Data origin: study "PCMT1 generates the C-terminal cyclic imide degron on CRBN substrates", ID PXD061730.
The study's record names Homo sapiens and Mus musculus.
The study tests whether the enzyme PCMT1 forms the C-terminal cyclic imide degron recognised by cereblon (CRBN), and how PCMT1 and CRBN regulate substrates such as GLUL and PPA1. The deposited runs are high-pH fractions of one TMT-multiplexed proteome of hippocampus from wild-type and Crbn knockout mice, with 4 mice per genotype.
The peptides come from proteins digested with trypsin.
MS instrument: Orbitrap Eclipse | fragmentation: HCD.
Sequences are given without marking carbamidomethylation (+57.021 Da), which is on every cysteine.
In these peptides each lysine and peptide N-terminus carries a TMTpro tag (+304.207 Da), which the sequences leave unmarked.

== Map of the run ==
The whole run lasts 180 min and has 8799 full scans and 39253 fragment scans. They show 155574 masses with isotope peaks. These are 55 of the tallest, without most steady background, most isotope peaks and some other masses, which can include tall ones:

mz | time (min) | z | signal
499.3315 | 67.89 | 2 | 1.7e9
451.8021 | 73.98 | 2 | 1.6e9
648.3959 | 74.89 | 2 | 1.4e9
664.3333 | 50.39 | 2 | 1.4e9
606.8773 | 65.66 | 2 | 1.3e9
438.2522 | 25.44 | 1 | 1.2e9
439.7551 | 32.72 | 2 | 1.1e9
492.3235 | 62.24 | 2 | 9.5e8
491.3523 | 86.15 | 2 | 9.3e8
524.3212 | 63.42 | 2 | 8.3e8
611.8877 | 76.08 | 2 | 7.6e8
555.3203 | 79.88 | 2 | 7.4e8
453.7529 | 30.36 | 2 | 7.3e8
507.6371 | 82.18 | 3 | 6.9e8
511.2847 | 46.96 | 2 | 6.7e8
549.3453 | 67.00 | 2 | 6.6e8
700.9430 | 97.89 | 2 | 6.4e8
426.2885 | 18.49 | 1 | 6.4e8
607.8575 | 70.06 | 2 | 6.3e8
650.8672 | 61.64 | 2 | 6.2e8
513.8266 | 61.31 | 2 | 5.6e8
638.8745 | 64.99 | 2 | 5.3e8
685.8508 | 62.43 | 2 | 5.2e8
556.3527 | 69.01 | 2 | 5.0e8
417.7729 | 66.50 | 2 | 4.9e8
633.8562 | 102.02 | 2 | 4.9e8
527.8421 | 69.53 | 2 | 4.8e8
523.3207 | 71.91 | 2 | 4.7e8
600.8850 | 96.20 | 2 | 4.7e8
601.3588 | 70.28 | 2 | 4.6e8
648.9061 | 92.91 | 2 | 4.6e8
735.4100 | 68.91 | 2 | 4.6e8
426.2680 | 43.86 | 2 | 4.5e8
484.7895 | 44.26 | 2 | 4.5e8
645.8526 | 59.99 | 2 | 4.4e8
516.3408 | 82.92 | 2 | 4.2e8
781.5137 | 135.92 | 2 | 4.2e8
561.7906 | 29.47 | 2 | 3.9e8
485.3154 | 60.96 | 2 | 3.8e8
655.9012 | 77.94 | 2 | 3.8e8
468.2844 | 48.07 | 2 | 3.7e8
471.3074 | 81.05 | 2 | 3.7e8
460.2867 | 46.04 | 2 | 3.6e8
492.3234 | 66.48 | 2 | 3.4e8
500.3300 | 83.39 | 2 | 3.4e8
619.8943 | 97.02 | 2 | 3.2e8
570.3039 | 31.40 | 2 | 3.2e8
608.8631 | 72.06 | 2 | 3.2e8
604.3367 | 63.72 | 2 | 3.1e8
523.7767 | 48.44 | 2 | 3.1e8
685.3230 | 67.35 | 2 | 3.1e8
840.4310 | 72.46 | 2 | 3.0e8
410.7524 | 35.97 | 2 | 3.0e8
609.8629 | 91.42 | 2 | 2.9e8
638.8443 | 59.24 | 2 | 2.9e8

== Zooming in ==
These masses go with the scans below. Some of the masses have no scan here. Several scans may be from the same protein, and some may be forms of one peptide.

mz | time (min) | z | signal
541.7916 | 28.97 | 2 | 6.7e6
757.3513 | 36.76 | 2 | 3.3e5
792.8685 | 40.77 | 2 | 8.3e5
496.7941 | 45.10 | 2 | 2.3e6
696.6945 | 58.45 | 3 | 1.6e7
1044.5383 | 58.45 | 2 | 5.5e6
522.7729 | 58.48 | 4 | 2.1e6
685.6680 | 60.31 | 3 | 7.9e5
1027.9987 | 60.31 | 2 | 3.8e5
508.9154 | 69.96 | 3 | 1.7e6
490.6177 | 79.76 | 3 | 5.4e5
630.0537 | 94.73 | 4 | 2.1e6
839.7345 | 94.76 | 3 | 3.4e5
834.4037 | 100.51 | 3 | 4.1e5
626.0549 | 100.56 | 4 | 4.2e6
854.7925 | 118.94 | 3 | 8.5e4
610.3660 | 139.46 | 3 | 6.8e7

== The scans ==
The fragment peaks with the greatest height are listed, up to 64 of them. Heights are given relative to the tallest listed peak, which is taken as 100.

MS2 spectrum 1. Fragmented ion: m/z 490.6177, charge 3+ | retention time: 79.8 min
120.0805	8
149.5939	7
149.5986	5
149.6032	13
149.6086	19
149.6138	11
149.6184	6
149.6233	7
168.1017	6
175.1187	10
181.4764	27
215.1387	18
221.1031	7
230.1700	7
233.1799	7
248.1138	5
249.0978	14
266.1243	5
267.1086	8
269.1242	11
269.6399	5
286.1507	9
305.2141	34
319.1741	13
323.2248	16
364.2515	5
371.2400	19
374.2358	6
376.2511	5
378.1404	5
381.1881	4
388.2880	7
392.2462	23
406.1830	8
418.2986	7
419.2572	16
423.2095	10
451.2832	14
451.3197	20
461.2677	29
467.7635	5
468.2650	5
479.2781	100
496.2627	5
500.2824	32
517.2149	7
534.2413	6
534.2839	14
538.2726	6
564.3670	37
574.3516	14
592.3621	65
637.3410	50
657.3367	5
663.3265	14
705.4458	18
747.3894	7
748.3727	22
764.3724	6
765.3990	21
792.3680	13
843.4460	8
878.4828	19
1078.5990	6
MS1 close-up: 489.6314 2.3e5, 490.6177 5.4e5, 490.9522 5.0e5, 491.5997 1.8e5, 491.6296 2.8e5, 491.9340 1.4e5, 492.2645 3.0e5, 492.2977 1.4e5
Rank 1: SSILQHERPV
Probability correct: 0.99
Competing matches: -
Peak identities: 215.14 y2; 249.10 HE-H2O internal; 266.12 QH internal; 267.11 HE internal; 286.15 ER internal; 305.21 whole tag; 319.17 y5++; 364.25 a1; 371.24 y3; 392.25 b1; 423.21 HER internal; 451.28 a2; 461.27 b2-H2O; 479.28 b2; 500.28 y4; 564.37 a3; 574.35 b3-H2O; 592.36 b3; 637.34 y5; 705.45 b4; 747.39 y6-H2O; 748.37 y6-NH3; 765.40 y6; 878.48 y7; 1078.60 y9

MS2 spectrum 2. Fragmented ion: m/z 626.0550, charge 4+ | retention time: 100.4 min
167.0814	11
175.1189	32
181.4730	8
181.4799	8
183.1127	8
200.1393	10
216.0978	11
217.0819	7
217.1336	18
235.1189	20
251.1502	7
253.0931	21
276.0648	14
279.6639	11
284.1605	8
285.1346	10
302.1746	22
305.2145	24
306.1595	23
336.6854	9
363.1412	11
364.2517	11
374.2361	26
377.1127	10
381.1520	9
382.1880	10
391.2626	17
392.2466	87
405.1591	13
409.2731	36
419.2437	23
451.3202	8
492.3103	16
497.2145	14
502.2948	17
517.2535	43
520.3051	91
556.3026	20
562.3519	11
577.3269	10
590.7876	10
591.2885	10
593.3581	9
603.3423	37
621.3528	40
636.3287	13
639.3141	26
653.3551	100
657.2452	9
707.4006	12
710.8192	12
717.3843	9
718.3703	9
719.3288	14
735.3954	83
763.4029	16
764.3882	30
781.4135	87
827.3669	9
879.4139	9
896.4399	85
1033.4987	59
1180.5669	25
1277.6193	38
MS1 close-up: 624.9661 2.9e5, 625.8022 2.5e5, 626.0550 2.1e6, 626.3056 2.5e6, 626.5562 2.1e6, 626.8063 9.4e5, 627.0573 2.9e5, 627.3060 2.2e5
Rank 1: SQTNLTDCPFHDQPHLMR
Probability correct: 0.99
Competing matches: -
Peak identities: 175.12 y1; 216.10 TN internal; 217.08 TD internal; 235.12 PH internal; 251.15 HL internal; 253.09 HD internal; 276.06 DC internal; 285.13 FH internal; 305.21 whole tag; 306.16 y2; 364.25 a1; 377.11 TDC internal; 381.15 HDQ internal; 382.19 PFH internal; 392.25 b1; 405.16 CPF internal; 419.24 y3; 492.31 a2; 497.21 PFHD internal; 502.29 b2-H2O; 517.25 y8++; 520.31 b2; 556.30 y4; 590.79 y9++; 591.29 y9++ M+1; 593.36 a3; 603.34 b3-H2O; 621.35 b3; 636.33 y5-NH3; 639.31 y10++; 653.36 y5; 707.40 a4; 710.82 y11-NH3++; 717.38 b4-H2O; 718.37 b4-NH3; 719.33 y11++; 735.40 b4; 764.39 y6-NH3; 781.41 y6; 827.37 y13++; 879.41 y7-NH3; 896.44 y7; 1033.50 y8; 1180.57 y9; 1277.62 y10

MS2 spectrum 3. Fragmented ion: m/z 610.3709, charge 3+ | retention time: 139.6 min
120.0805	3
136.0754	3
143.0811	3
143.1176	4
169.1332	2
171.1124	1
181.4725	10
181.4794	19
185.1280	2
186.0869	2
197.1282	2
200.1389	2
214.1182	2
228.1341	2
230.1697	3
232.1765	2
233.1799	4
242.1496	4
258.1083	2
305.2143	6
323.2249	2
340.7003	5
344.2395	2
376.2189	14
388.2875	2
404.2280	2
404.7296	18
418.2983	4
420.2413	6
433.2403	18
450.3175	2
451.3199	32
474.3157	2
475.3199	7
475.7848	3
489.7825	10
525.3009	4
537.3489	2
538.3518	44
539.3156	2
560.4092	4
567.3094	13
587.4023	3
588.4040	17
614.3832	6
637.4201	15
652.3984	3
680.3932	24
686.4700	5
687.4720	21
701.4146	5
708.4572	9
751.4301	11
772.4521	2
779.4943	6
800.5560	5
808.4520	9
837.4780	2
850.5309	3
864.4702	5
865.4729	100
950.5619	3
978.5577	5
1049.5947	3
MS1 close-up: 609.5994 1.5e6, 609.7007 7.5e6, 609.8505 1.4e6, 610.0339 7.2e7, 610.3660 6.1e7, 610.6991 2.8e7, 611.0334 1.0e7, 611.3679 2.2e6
Rank 1: LGIVLQEASYK
Probability correct: 0.99
Competing matches: -
Peak identities: 136.08 immonium Y; 305.21 whole tag; 418.30 b1; 451.32 y1; 475.32 b2; 560.41 a3; 588.40 b3; 614.38 y2; 687.47 b4; 701.41 y3; 772.45 y4; 800.56 b5
Probably co-isolated: DFLAGGIAAAVSK/3 at m/z 610.03, with 538.35 y2; 567.31 b2; 637.42 y3; 680.39 b3; 708.46 y4; 751.43 b4; 779.49 y5; 808.45 b5; 850.53 y6; 865.47 b6; 978.56 b7; 1049.59 b8

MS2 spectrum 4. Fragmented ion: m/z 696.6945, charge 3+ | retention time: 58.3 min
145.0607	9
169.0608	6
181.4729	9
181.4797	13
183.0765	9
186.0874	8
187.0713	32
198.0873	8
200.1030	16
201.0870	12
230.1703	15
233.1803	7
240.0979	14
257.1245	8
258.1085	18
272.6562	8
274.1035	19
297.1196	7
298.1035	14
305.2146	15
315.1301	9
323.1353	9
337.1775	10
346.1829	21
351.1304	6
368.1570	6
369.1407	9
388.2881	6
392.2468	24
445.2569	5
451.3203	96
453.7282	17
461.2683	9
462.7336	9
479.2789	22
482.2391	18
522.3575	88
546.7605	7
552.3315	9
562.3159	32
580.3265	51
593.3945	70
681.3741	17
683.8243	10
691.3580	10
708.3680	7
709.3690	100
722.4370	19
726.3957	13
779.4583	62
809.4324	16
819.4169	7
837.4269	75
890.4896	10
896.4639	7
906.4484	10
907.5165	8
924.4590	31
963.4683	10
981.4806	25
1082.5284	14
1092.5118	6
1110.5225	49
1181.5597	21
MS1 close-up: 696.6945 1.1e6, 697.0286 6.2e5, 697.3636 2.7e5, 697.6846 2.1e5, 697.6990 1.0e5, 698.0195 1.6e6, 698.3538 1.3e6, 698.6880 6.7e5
Rank 1: SSTEQSGEAQGEAAK
Probability correct: 0.99
Competing matches: -
Peak identities: 145.06 SG internal; 169.06 GE-H2O internal; 183.08 EA-H2O internal; 186.09 QG internal; 187.07 GE internal; 200.10 AQ internal; 201.09 EA internal; 240.10 EQ-H2O internal; 257.12 AQG internal; 258.11 EQ internal; 274.10 SGE internal; 297.12 QGE-H2O internal; 305.21 whole tag; 315.13 QGE internal; 392.25 b1; 445.26 y6-H2O++; 451.32 y1; 461.27 b2-H2O; 479.28 b2; 522.36 y2; 552.33 a3; 562.32 b3-H2O; 580.33 b3; 593.39 y3; 681.37 a4; 691.36 b4-H2O; 709.37 b4; 722.44 y4; 779.46 y5; 809.43 a5; 819.42 b5-H2O; 837.43 b5; 890.49 y6-NH3; 896.46 a6; 906.45 b6-H2O; 907.52 y6; 924.46 b6; 963.47 b7-H2O; 981.48 b7; 1082.53 a8; 1092.51 b8-H2O; 1110.52 b8; 1181.56 b9

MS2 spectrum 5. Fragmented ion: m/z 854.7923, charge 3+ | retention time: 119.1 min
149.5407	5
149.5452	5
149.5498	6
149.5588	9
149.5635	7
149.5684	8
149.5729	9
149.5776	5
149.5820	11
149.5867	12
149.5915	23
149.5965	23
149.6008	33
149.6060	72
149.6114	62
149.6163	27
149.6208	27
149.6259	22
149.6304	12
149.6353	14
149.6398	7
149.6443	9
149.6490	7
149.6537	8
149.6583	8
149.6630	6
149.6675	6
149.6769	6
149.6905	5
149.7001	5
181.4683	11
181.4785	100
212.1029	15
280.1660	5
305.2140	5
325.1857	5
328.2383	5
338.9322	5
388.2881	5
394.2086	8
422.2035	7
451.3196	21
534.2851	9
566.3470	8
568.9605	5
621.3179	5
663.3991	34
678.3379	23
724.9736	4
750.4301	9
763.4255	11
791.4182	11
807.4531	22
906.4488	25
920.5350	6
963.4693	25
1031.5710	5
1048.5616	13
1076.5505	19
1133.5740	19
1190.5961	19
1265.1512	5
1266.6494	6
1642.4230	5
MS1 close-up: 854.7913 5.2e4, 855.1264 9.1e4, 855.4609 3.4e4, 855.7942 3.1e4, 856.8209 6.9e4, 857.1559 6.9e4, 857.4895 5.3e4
Rank 1: GGDSGLDGLGGPNIQLGSPDK
Probability correct: 0.99
Competing matches: -
Peak identities: 212.10 GGP internal; 305.21 whole tag; 325.19 PNI internal; 451.32 y1; 534.29 b3; 566.35 y2; 621.32 b4; 663.40 y3; 678.34 b5; 750.43 y4; 763.43 a6; 791.42 b6; 807.45 y5; 906.45 b7; 920.54 y6; 963.47 b8; 1031.57 y7-NH3; 1048.56 a9; 1076.55 b9; 1133.57 b10; 1190.60 b11

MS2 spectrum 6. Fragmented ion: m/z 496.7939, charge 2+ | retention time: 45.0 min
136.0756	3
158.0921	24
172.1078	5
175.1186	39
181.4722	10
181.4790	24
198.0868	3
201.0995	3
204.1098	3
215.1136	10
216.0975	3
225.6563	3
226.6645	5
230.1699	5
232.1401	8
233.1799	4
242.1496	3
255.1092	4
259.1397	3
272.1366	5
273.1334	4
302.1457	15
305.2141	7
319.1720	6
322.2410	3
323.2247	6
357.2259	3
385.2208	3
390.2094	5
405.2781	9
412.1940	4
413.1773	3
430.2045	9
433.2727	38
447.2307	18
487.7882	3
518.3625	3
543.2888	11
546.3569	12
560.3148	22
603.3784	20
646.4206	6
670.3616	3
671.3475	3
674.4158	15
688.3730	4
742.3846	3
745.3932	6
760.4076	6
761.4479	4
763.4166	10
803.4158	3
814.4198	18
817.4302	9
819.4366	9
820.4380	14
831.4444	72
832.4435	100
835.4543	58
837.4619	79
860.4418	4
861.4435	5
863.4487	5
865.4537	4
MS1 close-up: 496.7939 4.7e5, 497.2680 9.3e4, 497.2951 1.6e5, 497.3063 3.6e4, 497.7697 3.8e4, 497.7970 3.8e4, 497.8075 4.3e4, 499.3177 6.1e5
Rank 1: QIGASGR
Probability correct: 0.99
Competing matches: -
Peak identities: 158.09 y1-NH3; 175.12 y1; 198.09 GAS-H2O internal; 215.11 y2-NH3; 216.10 GAS internal; 232.14 y2; 242.15 IGA internal; 302.15 y3-NH3; 305.21 whole tag; 319.17 y3; 390.21 y4; 405.28 a1; 430.20 y5-NH3; 433.27 b1; 447.23 y5; 487.79 p-H2O++; 518.36 a2; 543.29 y6-NH3; 546.36 b2; 560.31 y6; 603.38 b3; 646.42 a4; 674.42 b4; 761.45 b5

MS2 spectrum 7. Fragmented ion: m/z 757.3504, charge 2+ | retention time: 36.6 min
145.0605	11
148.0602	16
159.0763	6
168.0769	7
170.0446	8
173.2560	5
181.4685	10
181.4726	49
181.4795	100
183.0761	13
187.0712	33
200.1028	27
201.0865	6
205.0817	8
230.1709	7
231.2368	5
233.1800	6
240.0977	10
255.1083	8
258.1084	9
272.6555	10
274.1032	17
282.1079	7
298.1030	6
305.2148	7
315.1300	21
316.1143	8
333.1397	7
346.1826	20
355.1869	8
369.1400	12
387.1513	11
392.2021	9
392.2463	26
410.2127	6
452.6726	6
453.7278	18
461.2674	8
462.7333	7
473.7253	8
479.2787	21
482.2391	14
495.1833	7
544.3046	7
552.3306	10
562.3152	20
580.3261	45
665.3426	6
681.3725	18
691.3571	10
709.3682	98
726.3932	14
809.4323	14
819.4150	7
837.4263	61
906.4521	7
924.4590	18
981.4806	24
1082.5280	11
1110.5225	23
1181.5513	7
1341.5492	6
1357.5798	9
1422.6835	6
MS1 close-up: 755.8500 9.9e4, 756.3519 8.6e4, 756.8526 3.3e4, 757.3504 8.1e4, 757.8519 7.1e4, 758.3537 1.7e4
Compared with scan 4, this peptide measures about 574.38 Da lighter. Recurring here: scan 4's b2, b3, b4, b5, b6, b7, b8 and b9. Moved by the same mass: scan 4's y4 to 148.06 (y1 here), y5 to 205.08 (y2 here), y6 to 333.14 (y3 here).
Rank 1: SSTEQSGEAQGE
Probability correct: 0.99
Competing matches: -
Peak identities: 145.06 SG internal; 148.06 y1; 183.08 EA-H2O internal; 187.07 y2-H2O; 200.10 AQ internal; 201.09 EA internal; 205.08 y2; 240.10 EQ-H2O internal; 258.11 EQ internal; 274.10 SGE internal; 305.21 whole tag; 315.13 y3-H2O; 316.11 y3-NH3; 333.14 y3; 387.15 y4-NH3; 392.25 b1; 461.27 b2-H2O; 479.28 b2; 552.33 a3; 562.32 b3-H2O; 580.33 b3; 681.37 a4; 691.36 b4-H2O; 709.37 b4; 809.43 a5; 819.42 b5-H2O; 837.43 b5; 906.45 b6-H2O; 924.46 b6; 981.48 b7; 1082.53 a8; 1110.52 b8; 1181.55 b9

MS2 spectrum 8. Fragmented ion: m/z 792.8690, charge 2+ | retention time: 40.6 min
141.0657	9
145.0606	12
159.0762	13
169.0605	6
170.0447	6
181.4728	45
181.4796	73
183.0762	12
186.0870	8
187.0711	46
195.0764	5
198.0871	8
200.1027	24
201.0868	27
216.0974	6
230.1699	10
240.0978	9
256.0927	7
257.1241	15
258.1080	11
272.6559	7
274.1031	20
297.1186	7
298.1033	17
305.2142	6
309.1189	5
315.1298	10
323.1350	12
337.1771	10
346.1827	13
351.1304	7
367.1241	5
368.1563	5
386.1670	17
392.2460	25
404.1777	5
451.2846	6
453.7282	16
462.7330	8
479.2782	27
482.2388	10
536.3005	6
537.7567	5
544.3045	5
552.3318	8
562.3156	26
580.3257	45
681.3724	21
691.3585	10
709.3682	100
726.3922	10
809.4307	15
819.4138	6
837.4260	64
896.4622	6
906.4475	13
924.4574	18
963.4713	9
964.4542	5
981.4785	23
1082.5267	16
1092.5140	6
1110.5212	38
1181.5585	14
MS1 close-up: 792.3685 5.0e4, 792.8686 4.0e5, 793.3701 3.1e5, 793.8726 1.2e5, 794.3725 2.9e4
Against scan 7, this peptide measures about 71.04 Da heavier. Shared peaks include scan 7's b2, b3, b4, b5, b6, b7, b8 and b9. Shifted by that mass: that scan's y3 to 404.18 (y4 here).
Rank 1: SSTEQSGEAQGEA
Probability correct: 0.99
Competing matches: -
Peak identities: 145.06 SG internal; 159.08 GE-CO internal; 169.06 GE-H2O internal; 186.09 QG internal; 187.07 GE internal; 198.09 QS-H2O internal; 200.10 AQ internal; 201.09 y2-H2O; 216.10 QS internal; 256.09 SGE-H2O internal; 257.12 AQG internal; 258.11 y3-H2O; 274.10 SGE internal; 297.12 QGE-H2O internal; 305.21 whole tag; 315.13 QGE internal; 386.17 y4-H2O; 392.25 b1; 404.18 y4; 451.28 a2; 479.28 b2; 552.33 a3; 562.32 b3-H2O; 580.33 b3; 681.37 a4; 691.36 b4-H2O; 709.37 b4; 809.43 a5; 819.41 b5-H2O; 837.43 b5; 896.46 a6; 906.45 b6-H2O; 924.46 b6; 963.47 b7-H2O; 964.45 b7-NH3; 981.48 b7; 1082.53 a8; 1092.51 b8-H2O; 1110.52 b8; 1181.56 b9

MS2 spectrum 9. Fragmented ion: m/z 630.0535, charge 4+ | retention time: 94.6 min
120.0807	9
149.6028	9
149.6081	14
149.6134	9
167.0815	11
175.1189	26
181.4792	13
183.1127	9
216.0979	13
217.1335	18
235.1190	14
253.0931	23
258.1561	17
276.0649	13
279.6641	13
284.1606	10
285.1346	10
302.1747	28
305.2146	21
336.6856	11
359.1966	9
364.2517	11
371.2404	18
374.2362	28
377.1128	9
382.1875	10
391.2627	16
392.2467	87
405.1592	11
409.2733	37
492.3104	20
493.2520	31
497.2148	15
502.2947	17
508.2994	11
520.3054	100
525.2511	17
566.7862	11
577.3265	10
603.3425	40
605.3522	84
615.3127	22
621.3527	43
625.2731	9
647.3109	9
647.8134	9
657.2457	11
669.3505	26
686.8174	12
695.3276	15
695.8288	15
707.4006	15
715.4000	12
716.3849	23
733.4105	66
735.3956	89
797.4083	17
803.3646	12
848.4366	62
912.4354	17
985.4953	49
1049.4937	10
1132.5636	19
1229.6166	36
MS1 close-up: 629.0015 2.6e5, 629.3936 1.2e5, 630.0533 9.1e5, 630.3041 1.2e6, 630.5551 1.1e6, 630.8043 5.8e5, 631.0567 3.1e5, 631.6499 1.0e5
Against scan 2, this peptide measures about 15.99 Da heavier. Shared peaks include that scan's b1, b2, b3, b4 and y1. Shifted by that mass, divided by the ion's charge: scan 2's y5 to 669.35, y6 to 797.41, y7 to 912.44, y8 to 1049.49, y8++ to 525.25.
Rank 1: SQTNLTDCPFHDQPHLM[Oxidation]R
Probability correct: 0.99
Competing matches: -
Peak identities: 120.08 immonium F; 175.12 y1; 258.16 y2-CH4SO; 305.21 whole tag; 364.25 a1; 371.24 y3-CH4SO; 377.11 TDC internal; 382.19 PFH internal; 392.25 b1; 405.16 CPF internal; 492.31 a2; 493.25 y8-CH4SO++; 497.21 PFHD internal; 502.29 b2-H2O; 508.30 y4-CH4SO; 520.31 b2; 525.25 y8++; 603.34 b3-H2O; 605.35 y5-CH4SO; 615.31 y10-CH4SO++; 621.35 b3; 625.27 PFHDQ internal; 647.31 y10++; 647.81 y10++ M+1; 669.35 y5; 707.40 a4; 733.41 y6-CH4SO; 735.40 b4; 797.41 y6; 848.44 y7-CH4SO; 912.44 y7; 985.50 y8-CH4SO; 1049.49 y8; 1132.56 y9-CH4SO; 1229.62 y10-CH4SO

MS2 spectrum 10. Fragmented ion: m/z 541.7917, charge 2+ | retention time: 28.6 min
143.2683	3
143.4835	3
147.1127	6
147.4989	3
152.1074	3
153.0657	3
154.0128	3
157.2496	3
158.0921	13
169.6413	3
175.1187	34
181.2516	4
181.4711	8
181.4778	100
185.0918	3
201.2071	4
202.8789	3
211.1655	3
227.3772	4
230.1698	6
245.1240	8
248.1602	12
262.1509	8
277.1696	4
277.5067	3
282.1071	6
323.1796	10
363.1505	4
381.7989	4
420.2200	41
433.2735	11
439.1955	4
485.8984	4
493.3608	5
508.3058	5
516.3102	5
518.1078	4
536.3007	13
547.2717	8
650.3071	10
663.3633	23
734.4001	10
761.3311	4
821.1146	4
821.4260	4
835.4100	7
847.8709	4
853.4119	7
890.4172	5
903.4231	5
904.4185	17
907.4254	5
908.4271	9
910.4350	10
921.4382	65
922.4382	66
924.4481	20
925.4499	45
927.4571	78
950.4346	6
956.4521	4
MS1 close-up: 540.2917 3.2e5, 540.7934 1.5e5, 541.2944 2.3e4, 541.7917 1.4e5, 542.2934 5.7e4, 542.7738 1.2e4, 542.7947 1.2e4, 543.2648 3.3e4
Rank 1: QTEASSR
Probability correct: 0.90
Competing matches: -
Peak identities: 158.09 y1-NH3; 175.12 y1; 245.12 y2-NH3; 262.15 y2; 420.22 y4; 433.27 b1; 516.31 b2-H2O; 650.31 y6; 663.36 b3; 734.40 b4; 821.43 b5

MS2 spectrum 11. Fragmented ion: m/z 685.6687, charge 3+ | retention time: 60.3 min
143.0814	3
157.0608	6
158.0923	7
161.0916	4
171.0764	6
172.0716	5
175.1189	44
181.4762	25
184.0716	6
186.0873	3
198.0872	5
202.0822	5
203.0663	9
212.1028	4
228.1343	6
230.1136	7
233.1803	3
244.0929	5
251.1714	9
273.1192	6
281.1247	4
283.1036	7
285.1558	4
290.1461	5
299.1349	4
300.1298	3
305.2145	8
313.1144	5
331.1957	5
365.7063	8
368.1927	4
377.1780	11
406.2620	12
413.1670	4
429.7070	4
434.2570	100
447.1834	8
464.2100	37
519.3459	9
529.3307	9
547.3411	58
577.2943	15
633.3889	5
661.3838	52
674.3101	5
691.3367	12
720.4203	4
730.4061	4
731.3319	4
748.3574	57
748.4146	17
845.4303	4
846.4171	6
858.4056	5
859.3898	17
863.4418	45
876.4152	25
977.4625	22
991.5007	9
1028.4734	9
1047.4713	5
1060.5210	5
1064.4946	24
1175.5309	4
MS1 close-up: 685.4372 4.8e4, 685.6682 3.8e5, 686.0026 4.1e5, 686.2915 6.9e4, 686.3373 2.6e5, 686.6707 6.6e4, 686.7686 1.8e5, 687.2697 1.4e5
Rank 1: EINSDQSTQGNISSDR
Probability correct: 0.99
Competing matches: -
Peak identities: 158.09 y1-NH3; 172.07 GN internal; 175.12 y1; 184.07 NS-H2O internal; 186.09 QG internal; 202.08 NS internal; 203.07 SD internal; 212.10 TQ-H2O internal; 228.13 IN internal; 230.11 TQ internal; 244.09 DQ internal; 273.12 y2-NH3; 285.16 GNI internal; 290.15 y2; 300.13 QGN internal; 305.21 whole tag; 377.18 y3; 406.26 a1; 429.71 y8-H2O++; 434.26 b1; 447.18 y4-NH3; 464.21 y4; 519.35 a2; 529.33 b2-H2O; 547.34 b2; 577.29 y5; 633.39 a3; 661.38 b3; 674.31 y6-NH3; 691.34 y6; 720.42 a4; 730.41 b4-H2O; 731.33 y7-NH3; 748.36 y7; 748.41 b4; 845.43 b5-H2O; 846.42 b5-NH3; 858.41 y8-H2O; 859.39 y8-NH3; 863.44 b5; 876.42 y8; 977.46 y9; 991.50 b6; 1047.47 y10-NH3; 1060.52 b7-H2O; 1064.49 y10; 1175.53 y11-NH3

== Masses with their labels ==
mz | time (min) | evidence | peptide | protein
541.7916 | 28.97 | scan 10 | QTEASSR | Tro
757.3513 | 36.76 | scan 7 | SSTEQSGEAQGE | Pkia
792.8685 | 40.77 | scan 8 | SSTEQSGEAQGEA | Pkia
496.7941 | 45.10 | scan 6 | QIGASGR | Tro
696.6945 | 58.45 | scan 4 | SSTEQSGEAQGEAAK | Pkia
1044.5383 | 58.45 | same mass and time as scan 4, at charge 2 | SSTEQSGEAQGEAAK | Pkia
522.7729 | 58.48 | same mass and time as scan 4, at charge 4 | SSTEQSGEAQGEAAK | Pkia
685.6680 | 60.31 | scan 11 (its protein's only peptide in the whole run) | EINSDQSTQGNISSDR | Pds5a (rests on one peptide)
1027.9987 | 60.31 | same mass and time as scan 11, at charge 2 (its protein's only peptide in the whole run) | EINSDQSTQGNISSDR | Pds5a (rests on one peptide)
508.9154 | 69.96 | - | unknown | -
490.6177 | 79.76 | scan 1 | SSILQHERPV | Sorbs2
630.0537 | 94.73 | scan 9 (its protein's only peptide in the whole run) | SQTNLTDCPFHDQPHLM[Oxidation]R | Cst3 (rests on one peptide)
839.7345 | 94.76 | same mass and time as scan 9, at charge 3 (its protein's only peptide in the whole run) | SQTNLTDCPFHDQPHLM[Oxidation]R | Cst3 (rests on one peptide)
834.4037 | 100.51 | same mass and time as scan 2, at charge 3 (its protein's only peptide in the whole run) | SQTNLTDCPFHDQPHLMR | Cst3 (rests on one peptide)
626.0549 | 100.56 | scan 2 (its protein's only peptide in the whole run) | SQTNLTDCPFHDQPHLMR | Cst3 (rests on one peptide)
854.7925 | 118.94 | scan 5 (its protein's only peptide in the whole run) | GGDSGLDGLGGPNIQLGSPDK | Pygo1 (rests on one peptide)
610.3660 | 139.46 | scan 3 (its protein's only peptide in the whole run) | LGIVLQEASYK | Coro2a (rests on one peptide)

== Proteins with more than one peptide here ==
- Scans 4, 7 and 8: 3 peptides of cAMP-dependent protein kinase inhibitor alpha (Pkia, P63248). These scans cover residues 59-73 of its 76 residues.
- Scans 6 and 10: 2 peptides of Melanoma-associated antigen D1 (Tro, Q6DIC6). These scans cover residues 261-267 and 289-295 of its 2087 residues.